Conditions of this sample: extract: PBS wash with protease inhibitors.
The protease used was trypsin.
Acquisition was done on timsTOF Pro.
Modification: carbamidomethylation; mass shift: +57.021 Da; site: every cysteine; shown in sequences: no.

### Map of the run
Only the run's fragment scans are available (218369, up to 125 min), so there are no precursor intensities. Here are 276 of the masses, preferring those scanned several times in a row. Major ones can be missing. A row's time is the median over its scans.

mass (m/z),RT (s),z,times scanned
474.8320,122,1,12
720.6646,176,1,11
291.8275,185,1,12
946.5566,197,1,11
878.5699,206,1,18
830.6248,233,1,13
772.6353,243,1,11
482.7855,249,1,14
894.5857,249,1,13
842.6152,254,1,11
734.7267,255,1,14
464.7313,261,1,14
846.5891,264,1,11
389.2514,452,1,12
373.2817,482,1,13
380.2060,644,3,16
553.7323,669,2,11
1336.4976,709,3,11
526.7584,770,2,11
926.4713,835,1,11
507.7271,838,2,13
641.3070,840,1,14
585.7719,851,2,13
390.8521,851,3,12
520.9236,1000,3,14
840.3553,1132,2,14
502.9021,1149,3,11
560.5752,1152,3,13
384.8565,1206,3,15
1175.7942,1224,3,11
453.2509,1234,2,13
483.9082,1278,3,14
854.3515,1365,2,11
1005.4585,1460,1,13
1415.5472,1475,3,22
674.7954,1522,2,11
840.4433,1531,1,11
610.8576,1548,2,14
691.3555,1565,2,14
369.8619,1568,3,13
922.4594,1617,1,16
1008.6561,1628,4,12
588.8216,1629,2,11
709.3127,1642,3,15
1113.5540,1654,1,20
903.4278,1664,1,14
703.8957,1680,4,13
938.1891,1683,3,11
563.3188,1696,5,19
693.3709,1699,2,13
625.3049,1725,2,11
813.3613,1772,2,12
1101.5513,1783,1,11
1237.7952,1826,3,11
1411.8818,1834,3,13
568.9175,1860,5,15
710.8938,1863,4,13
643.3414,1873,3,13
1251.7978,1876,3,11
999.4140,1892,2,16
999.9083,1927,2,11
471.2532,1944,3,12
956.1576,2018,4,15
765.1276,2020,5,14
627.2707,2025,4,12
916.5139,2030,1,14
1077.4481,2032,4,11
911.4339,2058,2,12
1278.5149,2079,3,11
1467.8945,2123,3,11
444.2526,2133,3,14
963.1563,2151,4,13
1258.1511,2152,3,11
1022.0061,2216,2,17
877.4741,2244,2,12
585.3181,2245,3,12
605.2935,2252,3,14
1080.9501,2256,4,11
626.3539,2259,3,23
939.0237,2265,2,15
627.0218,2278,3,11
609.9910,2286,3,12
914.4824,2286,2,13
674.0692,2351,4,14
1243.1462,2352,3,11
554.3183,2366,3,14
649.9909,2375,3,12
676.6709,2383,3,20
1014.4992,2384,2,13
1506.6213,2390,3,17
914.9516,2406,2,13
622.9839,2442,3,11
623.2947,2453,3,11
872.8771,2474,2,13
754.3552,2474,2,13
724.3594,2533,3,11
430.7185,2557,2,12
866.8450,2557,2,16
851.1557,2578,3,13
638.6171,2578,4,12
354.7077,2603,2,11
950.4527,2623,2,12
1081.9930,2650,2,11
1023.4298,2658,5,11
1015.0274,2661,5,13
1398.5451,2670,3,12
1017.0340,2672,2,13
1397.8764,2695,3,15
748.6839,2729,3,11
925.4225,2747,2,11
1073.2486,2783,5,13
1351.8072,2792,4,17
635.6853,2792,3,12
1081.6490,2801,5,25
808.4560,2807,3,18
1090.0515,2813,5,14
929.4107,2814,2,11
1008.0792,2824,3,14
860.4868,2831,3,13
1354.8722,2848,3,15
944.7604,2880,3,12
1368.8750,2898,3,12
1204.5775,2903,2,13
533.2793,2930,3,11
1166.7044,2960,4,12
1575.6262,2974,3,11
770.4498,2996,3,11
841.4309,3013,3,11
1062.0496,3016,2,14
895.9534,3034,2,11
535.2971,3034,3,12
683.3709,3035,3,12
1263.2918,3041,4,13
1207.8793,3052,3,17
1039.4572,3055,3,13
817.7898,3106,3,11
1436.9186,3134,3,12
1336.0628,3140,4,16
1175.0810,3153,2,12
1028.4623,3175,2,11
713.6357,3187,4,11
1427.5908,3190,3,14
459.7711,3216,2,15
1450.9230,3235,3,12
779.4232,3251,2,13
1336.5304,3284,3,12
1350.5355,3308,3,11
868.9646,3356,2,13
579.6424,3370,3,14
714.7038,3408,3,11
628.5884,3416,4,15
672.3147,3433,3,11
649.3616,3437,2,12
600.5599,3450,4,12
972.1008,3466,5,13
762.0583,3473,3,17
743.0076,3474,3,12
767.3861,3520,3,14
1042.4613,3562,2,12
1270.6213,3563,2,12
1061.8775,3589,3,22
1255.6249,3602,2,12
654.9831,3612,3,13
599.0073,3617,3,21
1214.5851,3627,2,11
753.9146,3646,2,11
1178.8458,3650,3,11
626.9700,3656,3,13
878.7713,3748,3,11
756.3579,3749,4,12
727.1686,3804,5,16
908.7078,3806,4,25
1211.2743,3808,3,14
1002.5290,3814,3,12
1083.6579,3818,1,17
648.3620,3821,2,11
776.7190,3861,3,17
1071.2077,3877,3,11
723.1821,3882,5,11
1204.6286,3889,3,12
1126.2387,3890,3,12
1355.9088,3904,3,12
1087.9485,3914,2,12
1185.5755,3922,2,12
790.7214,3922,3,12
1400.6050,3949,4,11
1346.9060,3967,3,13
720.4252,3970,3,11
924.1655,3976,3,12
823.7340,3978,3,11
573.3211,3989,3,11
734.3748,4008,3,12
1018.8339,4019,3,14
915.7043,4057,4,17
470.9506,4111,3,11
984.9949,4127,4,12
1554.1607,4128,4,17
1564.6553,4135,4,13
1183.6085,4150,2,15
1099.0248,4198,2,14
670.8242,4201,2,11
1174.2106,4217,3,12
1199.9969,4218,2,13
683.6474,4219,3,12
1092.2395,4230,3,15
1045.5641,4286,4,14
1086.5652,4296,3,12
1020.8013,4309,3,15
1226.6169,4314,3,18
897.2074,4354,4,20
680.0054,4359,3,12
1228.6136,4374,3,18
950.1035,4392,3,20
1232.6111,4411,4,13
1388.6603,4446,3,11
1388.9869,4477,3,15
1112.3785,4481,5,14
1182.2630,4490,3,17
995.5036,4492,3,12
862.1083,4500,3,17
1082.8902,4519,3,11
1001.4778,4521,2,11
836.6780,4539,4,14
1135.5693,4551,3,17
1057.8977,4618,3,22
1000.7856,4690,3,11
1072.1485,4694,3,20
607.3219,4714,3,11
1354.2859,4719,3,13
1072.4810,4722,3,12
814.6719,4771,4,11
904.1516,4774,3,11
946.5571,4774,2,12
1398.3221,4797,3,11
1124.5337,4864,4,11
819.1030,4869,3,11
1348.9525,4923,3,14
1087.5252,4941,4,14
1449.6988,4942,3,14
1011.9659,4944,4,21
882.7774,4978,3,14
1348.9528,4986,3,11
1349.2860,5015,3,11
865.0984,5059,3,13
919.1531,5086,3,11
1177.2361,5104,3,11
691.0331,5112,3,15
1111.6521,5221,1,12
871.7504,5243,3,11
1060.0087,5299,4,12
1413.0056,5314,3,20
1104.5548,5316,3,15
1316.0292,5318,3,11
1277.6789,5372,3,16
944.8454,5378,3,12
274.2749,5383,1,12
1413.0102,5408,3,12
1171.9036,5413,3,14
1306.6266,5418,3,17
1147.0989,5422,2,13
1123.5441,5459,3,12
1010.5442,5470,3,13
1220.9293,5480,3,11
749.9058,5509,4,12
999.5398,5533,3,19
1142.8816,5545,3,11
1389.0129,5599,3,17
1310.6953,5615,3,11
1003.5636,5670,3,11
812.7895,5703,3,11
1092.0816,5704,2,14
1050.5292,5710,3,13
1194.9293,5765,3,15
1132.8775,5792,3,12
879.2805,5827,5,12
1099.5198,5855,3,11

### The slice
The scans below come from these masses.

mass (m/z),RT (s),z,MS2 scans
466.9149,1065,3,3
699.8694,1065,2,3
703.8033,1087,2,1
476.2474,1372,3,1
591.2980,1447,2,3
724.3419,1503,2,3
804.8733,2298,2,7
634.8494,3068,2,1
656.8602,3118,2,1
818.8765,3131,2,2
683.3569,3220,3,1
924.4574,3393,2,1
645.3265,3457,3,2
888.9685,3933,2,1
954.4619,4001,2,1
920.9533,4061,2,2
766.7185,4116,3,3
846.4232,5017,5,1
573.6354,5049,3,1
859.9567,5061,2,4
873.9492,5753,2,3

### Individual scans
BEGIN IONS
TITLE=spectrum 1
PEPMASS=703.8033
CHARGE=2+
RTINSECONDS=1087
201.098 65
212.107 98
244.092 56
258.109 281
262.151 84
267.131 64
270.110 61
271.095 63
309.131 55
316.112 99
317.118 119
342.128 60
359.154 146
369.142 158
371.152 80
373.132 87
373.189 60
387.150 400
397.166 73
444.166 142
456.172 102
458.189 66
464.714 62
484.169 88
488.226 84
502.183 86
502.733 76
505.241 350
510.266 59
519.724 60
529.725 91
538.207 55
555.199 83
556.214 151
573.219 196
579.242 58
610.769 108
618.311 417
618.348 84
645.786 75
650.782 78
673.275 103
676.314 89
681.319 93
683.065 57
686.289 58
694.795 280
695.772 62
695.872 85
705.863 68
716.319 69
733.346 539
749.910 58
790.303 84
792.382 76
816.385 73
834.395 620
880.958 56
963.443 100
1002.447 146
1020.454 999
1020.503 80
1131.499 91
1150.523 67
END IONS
Peak labels: nothing assigned
Putative IDs: no peptide assigned

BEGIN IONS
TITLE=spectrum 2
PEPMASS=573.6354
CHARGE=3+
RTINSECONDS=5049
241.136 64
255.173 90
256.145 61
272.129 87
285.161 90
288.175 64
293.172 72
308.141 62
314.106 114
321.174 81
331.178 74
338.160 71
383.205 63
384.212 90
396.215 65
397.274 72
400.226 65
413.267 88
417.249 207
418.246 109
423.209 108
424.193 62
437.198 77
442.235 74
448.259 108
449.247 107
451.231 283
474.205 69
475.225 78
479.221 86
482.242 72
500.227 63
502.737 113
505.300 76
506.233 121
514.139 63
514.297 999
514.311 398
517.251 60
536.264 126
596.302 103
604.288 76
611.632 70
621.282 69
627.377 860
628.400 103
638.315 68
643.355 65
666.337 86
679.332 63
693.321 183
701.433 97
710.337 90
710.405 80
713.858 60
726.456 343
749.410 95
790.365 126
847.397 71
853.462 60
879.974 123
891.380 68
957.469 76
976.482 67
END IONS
Peak labels:
ion	m/z
y3-NH3	400.226
y3	417.249
y7-NH3(2+)	448.259
y8(2+)	505.300
y4	514.297
y5	627.377
b6	710.337
y6	726.456
Putative IDs:
- AGTFFWPWVIPLER (0.90)

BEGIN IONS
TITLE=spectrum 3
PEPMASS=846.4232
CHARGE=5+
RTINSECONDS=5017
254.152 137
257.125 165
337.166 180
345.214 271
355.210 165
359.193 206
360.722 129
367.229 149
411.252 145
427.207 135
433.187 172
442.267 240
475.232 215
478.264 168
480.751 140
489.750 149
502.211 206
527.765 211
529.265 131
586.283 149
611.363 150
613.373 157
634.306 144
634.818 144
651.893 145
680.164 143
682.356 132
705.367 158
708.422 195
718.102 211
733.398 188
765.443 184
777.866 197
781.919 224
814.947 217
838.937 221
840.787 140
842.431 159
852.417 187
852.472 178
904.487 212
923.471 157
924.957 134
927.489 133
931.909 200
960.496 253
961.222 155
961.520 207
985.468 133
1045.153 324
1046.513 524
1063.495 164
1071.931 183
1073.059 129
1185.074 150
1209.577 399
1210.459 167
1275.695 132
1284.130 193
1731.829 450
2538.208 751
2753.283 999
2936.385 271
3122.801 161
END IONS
Peak labels: nothing assigned
Putative IDs: no peptide assigned

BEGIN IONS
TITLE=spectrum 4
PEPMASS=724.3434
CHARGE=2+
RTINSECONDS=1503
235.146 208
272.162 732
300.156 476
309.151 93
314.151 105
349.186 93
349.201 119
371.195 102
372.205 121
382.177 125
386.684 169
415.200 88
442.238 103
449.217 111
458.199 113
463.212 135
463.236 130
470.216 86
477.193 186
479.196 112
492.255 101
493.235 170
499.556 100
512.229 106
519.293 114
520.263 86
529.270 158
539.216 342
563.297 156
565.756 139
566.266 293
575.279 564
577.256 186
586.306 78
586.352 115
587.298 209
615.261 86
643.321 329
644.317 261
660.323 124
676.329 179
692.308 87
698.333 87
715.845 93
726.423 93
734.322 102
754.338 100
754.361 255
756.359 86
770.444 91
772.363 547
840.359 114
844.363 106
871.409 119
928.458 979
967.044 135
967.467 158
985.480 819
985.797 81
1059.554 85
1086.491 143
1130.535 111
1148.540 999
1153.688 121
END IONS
Peak labels:
ion	m/z
a3	272.162
b3	300.156
y8(2+)	386.684
b4	463.212
y11(2+)	493.235
y5	529.270
y12-H2O(2+)	565.756
y12-NH3(2+)	566.266
b6	577.256
y7	643.321
b7	676.329
precursor-NH3(2+)	715.845
y8-H2O	754.338
y8	772.363
y10	928.458
y11-H2O	967.467
y11	985.480
y12-H2O	1130.535
y12	1148.540
Putative IDs:
- (ac)-SAVYGGVEGGGTHSK (0.99)

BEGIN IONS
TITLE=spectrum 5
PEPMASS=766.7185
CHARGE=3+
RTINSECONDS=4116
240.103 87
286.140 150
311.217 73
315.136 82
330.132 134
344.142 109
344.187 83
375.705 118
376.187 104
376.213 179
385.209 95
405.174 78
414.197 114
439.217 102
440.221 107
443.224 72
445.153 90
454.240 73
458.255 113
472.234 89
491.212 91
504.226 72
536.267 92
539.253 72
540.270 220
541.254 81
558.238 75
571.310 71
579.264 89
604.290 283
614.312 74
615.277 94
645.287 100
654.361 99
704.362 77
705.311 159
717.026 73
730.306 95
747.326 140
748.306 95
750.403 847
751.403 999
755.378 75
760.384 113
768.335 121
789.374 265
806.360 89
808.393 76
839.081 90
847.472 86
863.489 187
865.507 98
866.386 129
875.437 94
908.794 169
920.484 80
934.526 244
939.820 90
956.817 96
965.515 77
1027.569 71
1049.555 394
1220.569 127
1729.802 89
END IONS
Peak labels: nothing assigned
Putative IDs: unidentified

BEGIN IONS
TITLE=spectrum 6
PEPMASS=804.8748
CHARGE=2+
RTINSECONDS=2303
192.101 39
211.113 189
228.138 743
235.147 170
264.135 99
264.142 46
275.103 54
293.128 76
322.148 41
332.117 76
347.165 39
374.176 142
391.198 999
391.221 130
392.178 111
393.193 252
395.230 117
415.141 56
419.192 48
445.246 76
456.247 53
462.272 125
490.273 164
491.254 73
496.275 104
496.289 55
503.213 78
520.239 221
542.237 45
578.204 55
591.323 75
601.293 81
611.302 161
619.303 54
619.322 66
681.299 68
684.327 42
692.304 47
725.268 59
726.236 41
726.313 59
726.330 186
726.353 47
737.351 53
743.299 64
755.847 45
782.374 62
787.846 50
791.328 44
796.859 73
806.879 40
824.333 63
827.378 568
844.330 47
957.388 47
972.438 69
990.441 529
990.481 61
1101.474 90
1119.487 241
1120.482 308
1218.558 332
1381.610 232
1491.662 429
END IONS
Peak labels:
ion	m/z
b2	228.138
b3-NH3	374.176
b3	391.198
y3	395.230
a4	462.272
b4	490.273
y4	496.275
int. QYVE	520.239
b5-H2O	601.293
y5	611.302
b5	619.303
y6	726.330
b6	782.374
y7	827.378
y8-H2O	972.438
y8	990.441
y9-H2O	1101.474
y9	1119.487
y9 13C	1120.482
y10	1218.558
y11	1381.610
y12-H2O	1491.662
Putative IDs:
- VQYVEYTDDTFTK (0.99)

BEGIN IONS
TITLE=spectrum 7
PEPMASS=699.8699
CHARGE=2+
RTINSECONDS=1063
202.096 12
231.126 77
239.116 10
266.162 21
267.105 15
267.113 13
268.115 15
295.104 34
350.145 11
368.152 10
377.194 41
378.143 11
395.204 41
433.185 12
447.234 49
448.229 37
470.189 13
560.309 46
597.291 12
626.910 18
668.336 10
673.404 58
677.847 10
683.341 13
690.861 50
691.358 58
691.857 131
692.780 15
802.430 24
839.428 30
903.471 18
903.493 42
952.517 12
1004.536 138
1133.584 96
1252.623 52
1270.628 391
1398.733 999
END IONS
Peak labels:
ion	m/z
b2	266.162
b3-H2O	377.194
b3	395.204
y4	447.234
y5	560.309
b5	597.291
y6	673.404
precursor-H2O(2+)	690.861
precursor-NH3(2+)	691.358
y7	802.430
b7	839.428
y8	903.493
b8	952.517
y9	1004.536
y10	1133.584
y11-H2O	1252.623
y11	1270.628
precursor	1398.733
Putative IDs:
- KHETTELISANR (0.99)

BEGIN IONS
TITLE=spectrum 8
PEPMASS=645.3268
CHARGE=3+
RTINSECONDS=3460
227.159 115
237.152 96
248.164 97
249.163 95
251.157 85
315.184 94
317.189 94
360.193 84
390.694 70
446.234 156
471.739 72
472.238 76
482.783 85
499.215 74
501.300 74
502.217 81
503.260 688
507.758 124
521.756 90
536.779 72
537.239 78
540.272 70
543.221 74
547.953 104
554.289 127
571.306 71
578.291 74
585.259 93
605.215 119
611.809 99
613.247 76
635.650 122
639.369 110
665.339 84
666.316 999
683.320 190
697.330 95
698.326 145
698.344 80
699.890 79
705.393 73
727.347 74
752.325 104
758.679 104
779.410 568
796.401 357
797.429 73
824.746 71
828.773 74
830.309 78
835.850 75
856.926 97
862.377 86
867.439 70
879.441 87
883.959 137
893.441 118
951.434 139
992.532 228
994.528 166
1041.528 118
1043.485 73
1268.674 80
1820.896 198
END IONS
Peak labels:
ion	m/z
y3	317.189
int. PVY	360.193
y4	446.234
y8(2+)	471.739
y8(2+) 13C	472.238
y5	503.260
b10(2+)	578.291
y6	666.316
b6	697.330
y7	779.410
b7	796.401
b8	893.441
b9	992.532
y9	1041.528
b11	1268.674
y16	1820.896
Putative IDs:
- LADM(ox)LHVPVYLYGEAAR (0.99)

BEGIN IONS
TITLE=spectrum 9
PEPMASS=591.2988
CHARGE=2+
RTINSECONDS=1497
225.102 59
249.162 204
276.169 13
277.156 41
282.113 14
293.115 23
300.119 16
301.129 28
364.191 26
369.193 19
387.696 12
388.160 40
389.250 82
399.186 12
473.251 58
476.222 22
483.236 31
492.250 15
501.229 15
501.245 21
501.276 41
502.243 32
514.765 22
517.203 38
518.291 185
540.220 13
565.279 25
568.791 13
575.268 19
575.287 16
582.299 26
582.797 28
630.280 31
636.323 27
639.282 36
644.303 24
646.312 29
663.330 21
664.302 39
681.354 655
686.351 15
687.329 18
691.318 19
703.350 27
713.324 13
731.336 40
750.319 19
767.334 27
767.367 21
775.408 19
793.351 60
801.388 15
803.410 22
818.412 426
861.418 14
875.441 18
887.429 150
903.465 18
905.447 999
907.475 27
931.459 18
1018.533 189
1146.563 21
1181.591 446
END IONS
Peak labels:
ion	m/z
a2	249.162
b2	277.156
int. YE	293.115
int. HY	301.129
b3	364.191
int. SHY	388.160
y3	389.250
a4	473.251
b4-H2O	483.236
b4	501.245
y4-NH3	501.276
int. SHYE	517.203
y4	518.291
precursor-H2O(2+)	582.299
precursor-NH3(2+)	582.797
b5	664.302
y5	681.354
b6	793.351
y6-NH3	801.388
y6	818.412
y7-H2O	887.429
y7	905.447
y8	1018.533
precursor	1181.591
Putative IDs:
- YISHYEVTR(me) (0.75)

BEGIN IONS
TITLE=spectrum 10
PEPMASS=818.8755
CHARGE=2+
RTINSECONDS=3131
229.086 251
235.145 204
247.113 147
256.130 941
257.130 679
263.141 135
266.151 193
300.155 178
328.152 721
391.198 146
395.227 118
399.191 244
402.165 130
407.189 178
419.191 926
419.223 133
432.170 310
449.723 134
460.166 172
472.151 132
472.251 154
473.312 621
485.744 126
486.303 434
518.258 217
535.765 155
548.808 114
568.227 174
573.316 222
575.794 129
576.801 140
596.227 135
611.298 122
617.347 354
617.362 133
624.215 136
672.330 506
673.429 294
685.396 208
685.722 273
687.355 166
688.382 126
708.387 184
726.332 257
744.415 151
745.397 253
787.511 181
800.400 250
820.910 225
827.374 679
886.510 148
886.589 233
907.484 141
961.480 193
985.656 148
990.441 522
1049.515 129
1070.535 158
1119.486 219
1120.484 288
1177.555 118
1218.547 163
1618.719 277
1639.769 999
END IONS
Against scan 6, this peptide measures about 28.00 Da heavier. The peaks in common include scan 6's y3, y5, y6, y7, y8, y9 and y10. Shifted by that mass: that scan's b3 to 419.191.
Peak labels:
ion	m/z
b2	256.130
a3	391.198
y3	395.227
b3-NH3	402.165
b3	419.191
b4	518.258
y5	611.298
y6	726.332
y7	827.374
y8	990.441
y9	1119.486
y9 13C	1120.484
y10	1218.547
Putative IDs:
- (fo)-VQYVEYTDDTFTK (0.85)

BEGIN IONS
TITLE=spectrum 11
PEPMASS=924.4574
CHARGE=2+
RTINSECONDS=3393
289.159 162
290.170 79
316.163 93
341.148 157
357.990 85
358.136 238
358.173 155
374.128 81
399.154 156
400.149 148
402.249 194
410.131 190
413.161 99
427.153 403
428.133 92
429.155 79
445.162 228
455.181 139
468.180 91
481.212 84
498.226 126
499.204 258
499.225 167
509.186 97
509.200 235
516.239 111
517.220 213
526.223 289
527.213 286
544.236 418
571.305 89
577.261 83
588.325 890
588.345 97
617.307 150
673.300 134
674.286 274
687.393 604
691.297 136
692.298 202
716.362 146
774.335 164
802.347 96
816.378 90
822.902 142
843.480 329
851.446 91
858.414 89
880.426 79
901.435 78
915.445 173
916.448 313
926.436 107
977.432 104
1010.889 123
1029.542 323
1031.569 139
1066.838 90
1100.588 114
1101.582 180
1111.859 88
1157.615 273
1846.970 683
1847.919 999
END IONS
Peak labels:
ion	m/z
y2	289.159
b4	358.136
int. GNSV	358.173
int. DGNS	374.128
y3	402.249
b5-H2O	427.153
b5	445.162
a6	516.239
b6-H2O	526.223
b6-NH3	527.213
b6	544.236
y4-NH3	571.305
y4	588.325
b7-H2O	673.300
b7-NH3	674.286
y5	687.393
b7	691.297
b9-NH3	802.347
y16-NH3(2+)	822.902
y7	843.480
y17-NH3(2+)	880.426
precursor-H2O(2+)	915.445
y9	1029.542
y10	1100.588
y11	1157.615
Putative IDs:
- ADGNSVFGAGEGVVWLNR (0.99)

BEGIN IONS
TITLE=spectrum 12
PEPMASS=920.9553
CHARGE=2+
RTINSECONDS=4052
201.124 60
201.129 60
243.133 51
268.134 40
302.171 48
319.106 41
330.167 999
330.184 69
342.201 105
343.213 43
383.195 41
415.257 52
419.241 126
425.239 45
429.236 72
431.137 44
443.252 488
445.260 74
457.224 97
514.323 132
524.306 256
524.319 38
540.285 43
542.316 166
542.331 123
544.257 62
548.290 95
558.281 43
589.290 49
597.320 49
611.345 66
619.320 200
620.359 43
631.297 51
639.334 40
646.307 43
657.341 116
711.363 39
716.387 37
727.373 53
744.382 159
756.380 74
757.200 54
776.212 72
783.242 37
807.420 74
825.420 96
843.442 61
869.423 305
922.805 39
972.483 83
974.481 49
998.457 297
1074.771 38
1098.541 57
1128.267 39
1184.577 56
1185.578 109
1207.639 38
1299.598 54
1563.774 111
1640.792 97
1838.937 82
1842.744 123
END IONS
Peak labels:
ion	m/z
b2	201.124
int. EI	243.133
a3	302.171
b3	330.167
int. VEI	342.201
a4	415.257
y3	419.241
b4-H2O	425.239
b4	443.252
a5	514.323
b5-H2O	524.306
b5	542.316
y4	548.290
y5	619.320
b6-H2O	639.334
b6	657.341
a7	716.387
b7	744.382
y13(2+)	756.380
b8-H2O	825.420
b8	843.442
y7	869.423
b9	972.483
y8	998.457
y10	1184.577
y11	1299.598
y14	1640.792
Putative IDs:
- TVEIVDSVESYAEMLR (0.99)

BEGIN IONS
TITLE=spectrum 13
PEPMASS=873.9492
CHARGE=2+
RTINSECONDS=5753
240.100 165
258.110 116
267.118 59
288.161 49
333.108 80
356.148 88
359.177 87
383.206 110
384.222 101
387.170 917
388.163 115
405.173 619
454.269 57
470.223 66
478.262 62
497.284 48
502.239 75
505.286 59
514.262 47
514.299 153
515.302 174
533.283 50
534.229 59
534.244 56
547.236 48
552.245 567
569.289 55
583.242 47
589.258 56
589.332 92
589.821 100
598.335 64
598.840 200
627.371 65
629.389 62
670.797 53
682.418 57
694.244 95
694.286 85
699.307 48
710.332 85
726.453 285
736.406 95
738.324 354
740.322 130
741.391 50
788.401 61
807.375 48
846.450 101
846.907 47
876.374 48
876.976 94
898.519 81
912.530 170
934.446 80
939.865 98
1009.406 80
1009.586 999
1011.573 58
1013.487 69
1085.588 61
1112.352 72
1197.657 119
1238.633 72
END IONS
Compared with scan 2, the neutral mass is about 28.00 Da heavier. Recurring here: that scan's y4, y5 and y6. Shifted by that mass: scan 2's b6 to 738.324.
Peak labels:
ion	m/z
b3-H2O	240.100
b3	258.110
int. PWV	383.206
b4-H2O	387.170
b4	405.173
y4	514.299
b5-H2O	534.229
b5	552.245
int. WPWV	569.289
y9-H2O(2+)	589.332
y9-NH3(2+)	589.821
y9(2+)	598.335
y5	627.371
a6	710.332
y6	726.453
y11-H2O(2+)	736.406
b6	738.324
y7	912.530
y8	1009.586
Putative IDs:
- (fo)-AGTFFWPWVIPLER (0.90)

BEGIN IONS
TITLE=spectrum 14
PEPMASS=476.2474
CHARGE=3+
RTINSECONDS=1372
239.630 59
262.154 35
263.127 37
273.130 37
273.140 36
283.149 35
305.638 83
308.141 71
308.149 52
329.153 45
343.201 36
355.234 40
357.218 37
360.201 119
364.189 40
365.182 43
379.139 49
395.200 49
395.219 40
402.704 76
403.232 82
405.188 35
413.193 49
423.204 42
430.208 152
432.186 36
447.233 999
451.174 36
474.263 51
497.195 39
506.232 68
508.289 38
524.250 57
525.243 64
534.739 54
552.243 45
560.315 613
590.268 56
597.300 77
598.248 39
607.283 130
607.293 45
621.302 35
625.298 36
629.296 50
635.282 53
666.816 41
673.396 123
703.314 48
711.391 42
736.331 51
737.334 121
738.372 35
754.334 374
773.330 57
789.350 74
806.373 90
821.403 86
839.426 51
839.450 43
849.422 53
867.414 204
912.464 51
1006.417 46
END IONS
Relative to scan 7, the neutral mass is about 28.00 Da heavier. Recurring here: scan 7's y4, y5 and y6. Shifted by that mass: scan 7's b3 to 423.204, b5 to 625.298, b7 to 867.414.
Peak labels:
ion	m/z
y3	360.201
a3	395.200
b3-H2O	405.188
b3	423.204
y4-NH3	430.208
y4	447.233
b4-H2O	506.232
b4	524.250
y5	560.315
a5	597.300
b5-H2O	607.283
b5	625.298
y6	673.396
b6-H2O	736.331
b6	754.334
a7	839.426
b7-H2O	849.422
b7	867.414
Putative IDs:
- K(fo)HETTELISANR (0.75)
- (fo)-KHETTELISANR (0.15)
The doubt is over which residue is modified.

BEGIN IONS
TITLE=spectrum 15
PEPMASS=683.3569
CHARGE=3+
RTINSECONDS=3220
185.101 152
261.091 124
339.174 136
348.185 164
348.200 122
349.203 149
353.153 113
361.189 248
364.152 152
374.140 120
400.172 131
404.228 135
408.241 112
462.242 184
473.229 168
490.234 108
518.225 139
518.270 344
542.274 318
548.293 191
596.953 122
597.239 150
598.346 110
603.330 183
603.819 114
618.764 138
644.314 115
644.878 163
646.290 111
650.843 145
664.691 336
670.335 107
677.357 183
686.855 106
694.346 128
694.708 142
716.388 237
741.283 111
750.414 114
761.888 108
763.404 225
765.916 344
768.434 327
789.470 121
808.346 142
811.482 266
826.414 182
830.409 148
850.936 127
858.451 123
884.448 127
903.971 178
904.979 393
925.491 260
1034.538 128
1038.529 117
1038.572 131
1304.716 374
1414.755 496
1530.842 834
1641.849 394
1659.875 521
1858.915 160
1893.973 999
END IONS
Peak labels:
ion	m/z
y4	348.185
int. SFE	364.152
b5	518.225
y6	542.274
precursor-H2O(3+)	677.357
y14(2+)	716.388
y8-H2O	750.414
y15(2+)	765.916
y8	768.434
b8-H2O	826.414
b16(2+)	850.936
y17(2+)	903.971
y10	1034.538
y14-NH3	1414.755
y15	1530.842
y16-H2O	1641.849
y16	1659.875
y18	1893.973
Putative IDs:
- GPSFEVQVGLHELLGHGSGK (0.90)

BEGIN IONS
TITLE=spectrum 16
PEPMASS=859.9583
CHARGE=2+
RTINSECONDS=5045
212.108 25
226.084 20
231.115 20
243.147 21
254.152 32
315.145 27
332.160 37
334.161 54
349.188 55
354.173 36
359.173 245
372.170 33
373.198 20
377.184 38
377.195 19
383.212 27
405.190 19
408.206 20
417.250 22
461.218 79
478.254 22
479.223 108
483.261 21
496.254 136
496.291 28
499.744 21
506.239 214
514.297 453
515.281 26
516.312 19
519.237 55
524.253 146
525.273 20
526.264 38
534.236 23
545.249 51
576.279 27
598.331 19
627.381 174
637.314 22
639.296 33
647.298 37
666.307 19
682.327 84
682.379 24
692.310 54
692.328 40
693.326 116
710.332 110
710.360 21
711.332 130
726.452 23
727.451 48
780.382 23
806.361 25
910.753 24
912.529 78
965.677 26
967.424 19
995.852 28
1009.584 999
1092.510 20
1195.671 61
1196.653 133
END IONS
Same neutral mass as scan 2, in a different charge state and at about the same time. Recurring here: that scan's b6, y3, y4, y5 and y6.
Peak labels:
ion	m/z
a4	349.188
b4-H2O	359.173
b4	377.184
y3	417.250
a5	496.254
y4-H2O	496.291
b5-H2O	506.239
y4	514.297
b5	524.253
y9(2+)	598.331
y5	627.381
b6-H2O	692.328
b6	710.332
y6	726.452
y7	912.529
y8	1009.584
b9	1092.510
y9	1195.671
Putative IDs:
- AGTFFWPWVIPLER (0.99)

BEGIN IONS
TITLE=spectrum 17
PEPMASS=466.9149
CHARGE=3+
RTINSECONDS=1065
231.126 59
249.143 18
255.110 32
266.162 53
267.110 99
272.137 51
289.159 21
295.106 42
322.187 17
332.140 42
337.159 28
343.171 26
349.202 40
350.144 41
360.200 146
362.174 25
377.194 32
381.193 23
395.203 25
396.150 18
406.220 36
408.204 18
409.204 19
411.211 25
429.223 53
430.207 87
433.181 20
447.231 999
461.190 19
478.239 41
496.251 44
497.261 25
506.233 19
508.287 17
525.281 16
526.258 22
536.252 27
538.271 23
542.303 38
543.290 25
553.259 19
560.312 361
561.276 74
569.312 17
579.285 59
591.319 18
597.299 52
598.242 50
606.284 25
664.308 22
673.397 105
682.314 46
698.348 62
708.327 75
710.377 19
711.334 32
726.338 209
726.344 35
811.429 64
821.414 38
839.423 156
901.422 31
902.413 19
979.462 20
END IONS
Same neutral mass as scan 7, in a different charge state and at about the same time. Shared peaks include scan 7's b2, b3, b5, b7, y4, y5 and y6.
Peak labels:
ion	m/z
b2	266.162
int. HE	267.110
y2-NH3	272.137
y2	289.159
y3-NH3	343.171
y3	360.200
b3-H2O	377.194
b3	395.203
b7-H2O(2+)	411.211
y4-H2O	429.223
y4-NH3	430.207
y4	447.231
int. ETTE	461.190
b4-H2O	478.239
b4	496.251
y5-H2O	542.303
y5-NH3	543.290
y5	560.312
b5-H2O	579.285
b5	597.299
y6	673.397
a6	698.348
b6-H2O	708.327
b6	726.344
a7	811.429
b7-H2O	821.414
b7	839.423
Putative IDs:
- KHETTELISANR (0.99)

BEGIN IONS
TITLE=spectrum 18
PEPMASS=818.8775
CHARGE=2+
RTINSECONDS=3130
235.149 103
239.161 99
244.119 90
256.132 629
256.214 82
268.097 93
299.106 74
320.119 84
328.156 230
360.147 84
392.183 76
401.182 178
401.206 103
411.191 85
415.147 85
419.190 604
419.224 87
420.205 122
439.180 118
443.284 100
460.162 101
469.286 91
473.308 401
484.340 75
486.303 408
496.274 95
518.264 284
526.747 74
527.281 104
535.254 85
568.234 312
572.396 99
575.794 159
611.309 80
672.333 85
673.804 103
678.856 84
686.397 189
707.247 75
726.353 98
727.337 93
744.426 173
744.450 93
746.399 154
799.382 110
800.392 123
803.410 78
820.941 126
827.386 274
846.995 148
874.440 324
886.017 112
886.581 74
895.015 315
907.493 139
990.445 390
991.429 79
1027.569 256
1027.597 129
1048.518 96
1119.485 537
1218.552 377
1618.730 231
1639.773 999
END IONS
Same precursor as scan 10 and at about the same time. Recurring here: that scan's b2, b3, b4, y5, y7, y8, y9 and y10.
Peak labels:
ion	m/z
b2	256.132
int. YVE	392.183
b3-H2O	401.182
b3	419.190
y4	496.274
b4	518.264
y5	611.309
y7	827.386
y8	990.445
y9	1119.485
y10	1218.552
Putative IDs:
- (fo)-VQYVEYTDDTFTK (0.85)

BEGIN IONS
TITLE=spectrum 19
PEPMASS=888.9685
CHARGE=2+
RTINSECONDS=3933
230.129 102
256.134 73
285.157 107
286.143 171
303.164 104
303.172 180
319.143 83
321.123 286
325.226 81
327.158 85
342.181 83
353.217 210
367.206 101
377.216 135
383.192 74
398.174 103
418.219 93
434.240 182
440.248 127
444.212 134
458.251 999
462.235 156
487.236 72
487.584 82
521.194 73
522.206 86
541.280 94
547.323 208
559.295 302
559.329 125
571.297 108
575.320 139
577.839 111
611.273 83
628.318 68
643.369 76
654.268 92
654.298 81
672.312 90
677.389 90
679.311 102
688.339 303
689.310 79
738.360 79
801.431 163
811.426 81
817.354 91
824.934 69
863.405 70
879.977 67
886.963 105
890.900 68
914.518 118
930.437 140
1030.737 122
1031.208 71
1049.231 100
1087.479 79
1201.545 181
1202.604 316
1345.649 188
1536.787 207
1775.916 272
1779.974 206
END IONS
Peak labels:
ion	m/z
a5	434.240
y3	458.251
b5	462.235
y4-H2O	541.280
a6	547.323
y4	559.295
b6	575.320
y5	688.339
y6	801.431
y14(2+)	824.934
precursor-H2O(2+)	879.977
y7	914.518
y10	1202.604
Putative IDs:
- AGIYGLSNSLLETPWR (0.99)

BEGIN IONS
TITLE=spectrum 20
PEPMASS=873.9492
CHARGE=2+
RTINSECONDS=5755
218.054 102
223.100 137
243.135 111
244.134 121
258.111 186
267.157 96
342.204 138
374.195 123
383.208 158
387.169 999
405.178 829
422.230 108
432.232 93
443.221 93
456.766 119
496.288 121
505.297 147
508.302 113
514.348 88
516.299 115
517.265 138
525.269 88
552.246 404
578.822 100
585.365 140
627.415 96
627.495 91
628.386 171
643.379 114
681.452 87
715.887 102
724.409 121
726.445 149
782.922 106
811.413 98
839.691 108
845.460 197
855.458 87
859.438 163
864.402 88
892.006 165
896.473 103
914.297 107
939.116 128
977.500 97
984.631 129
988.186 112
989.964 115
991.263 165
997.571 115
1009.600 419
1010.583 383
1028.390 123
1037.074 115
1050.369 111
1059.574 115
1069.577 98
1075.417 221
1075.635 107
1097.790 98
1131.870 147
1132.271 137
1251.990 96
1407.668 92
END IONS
Peak labels:
ion	m/z
b3	258.111
int. PWV	383.208
b4-H2O	387.169
b4	405.178
y7(2+)	456.766
y4-H2O	496.288
y8(2+)	505.297
b5	552.246
y6	726.445
y8	1009.600
Putative IDs:
- (fo)-AGTFFWPWVIPLER (0.40)

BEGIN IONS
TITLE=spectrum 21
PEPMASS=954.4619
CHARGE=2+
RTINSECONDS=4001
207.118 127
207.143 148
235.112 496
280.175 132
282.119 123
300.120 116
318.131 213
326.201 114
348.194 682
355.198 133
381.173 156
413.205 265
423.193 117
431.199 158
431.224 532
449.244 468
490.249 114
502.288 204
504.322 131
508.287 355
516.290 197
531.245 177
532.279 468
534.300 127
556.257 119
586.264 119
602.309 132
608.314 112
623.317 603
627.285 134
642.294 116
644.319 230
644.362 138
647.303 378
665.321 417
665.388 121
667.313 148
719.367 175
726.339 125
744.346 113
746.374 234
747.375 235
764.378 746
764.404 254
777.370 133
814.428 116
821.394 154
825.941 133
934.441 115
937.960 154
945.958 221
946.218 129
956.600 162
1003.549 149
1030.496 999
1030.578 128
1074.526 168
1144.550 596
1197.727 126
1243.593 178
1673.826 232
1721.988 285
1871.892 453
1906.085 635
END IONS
Peak labels:
ion	m/z
a2	207.118
b2	235.112
int. TTD-H2O	300.120
int. TTD	318.131
b3	348.194
b4-H2O	431.224
b4	449.244
y4	508.287
b5-H2O	532.279
y5	623.317
b6-H2O	647.303
b6	665.321
b7-H2O	746.374
b7	764.378
precursor-NH3(2+)	945.958
y8	1030.496
y9	1144.550
y10	1243.593
y14	1673.826
Putative IDs:
- SFITTDVNPFYDSFVR (0.99)

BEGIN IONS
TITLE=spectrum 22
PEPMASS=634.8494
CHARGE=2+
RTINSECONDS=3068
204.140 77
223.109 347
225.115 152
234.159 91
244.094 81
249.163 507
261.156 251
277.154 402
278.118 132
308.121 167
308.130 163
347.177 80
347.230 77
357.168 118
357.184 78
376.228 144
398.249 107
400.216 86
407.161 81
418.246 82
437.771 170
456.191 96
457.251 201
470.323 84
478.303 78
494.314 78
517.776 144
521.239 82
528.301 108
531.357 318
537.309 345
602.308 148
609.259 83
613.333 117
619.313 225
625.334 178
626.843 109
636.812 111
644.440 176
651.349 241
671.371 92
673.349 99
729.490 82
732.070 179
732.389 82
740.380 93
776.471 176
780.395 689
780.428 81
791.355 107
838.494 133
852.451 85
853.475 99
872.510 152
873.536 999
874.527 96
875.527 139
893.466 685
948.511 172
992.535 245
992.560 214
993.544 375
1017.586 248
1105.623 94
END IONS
Peak labels:
ion	m/z
a2	249.163
y3	261.156
b2	277.154
b3	376.228
y5	537.309
y6	651.349
b6	732.389
y7	780.395
y8	893.466
y9	992.535
y10	1105.623
Putative IDs:
- YLVLENYIGGK (0.99)

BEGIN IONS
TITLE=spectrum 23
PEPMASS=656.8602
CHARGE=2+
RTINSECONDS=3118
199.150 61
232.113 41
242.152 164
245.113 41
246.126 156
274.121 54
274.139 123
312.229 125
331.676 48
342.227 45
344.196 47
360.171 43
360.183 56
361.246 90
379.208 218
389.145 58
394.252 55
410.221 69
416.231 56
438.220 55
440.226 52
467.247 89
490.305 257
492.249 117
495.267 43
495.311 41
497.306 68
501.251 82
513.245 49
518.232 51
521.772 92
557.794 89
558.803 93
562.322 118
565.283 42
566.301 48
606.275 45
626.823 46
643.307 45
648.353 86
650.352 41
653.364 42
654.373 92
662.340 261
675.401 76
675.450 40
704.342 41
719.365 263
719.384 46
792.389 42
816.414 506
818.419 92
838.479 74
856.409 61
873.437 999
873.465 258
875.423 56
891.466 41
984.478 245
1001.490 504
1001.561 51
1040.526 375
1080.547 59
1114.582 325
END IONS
Peak labels:
ion	m/z
int. LQ	242.152
b3	312.229
y6(2+)	360.183
y3	379.208
b5	497.306
y9(2+)	501.251
y10(2+)	557.794
y4	565.283
precursor-NH3(2+)	648.353
y5	662.340
y6	719.365
y7	816.414
y8-NH3	856.409
y8	873.437
y9-NH3	984.478
y9	1001.490
y10	1114.582
Putative IDs:
- VVLQGPGPWGFR (0.99)

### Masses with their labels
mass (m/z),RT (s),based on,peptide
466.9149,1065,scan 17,KHETTELISANR
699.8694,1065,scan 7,KHETTELISANR
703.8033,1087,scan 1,unlabelled
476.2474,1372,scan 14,K(fo)HETTELISANR (site uncertain)
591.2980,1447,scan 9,YISHYEVTR(me) (uncertain)
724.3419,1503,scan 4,(ac)-SAVYGGVEGGGTHSK
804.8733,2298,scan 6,VQYVEYTDDTFTK
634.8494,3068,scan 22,YLVLENYIGGK
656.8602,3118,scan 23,VVLQGPGPWGFR
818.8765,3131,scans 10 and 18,(fo)-VQYVEYTDDTFTK
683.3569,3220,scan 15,GPSFEVQVGLHELLGHGSGK
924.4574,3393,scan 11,ADGNSVFGAGEGVVWLNR
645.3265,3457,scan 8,LADM(ox)LHVPVYLYGEAAR
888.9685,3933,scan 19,AGIYGLSNSLLETPWR
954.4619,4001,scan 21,SFITTDVNPFYDSFVR
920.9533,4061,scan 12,TVEIVDSVESYAEMLR
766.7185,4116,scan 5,unlabelled
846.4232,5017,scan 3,unlabelled
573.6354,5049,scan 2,AGTFFWPWVIPLER
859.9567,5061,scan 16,AGTFFWPWVIPLER
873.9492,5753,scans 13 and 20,(fo)-AGTFFWPWVIPLER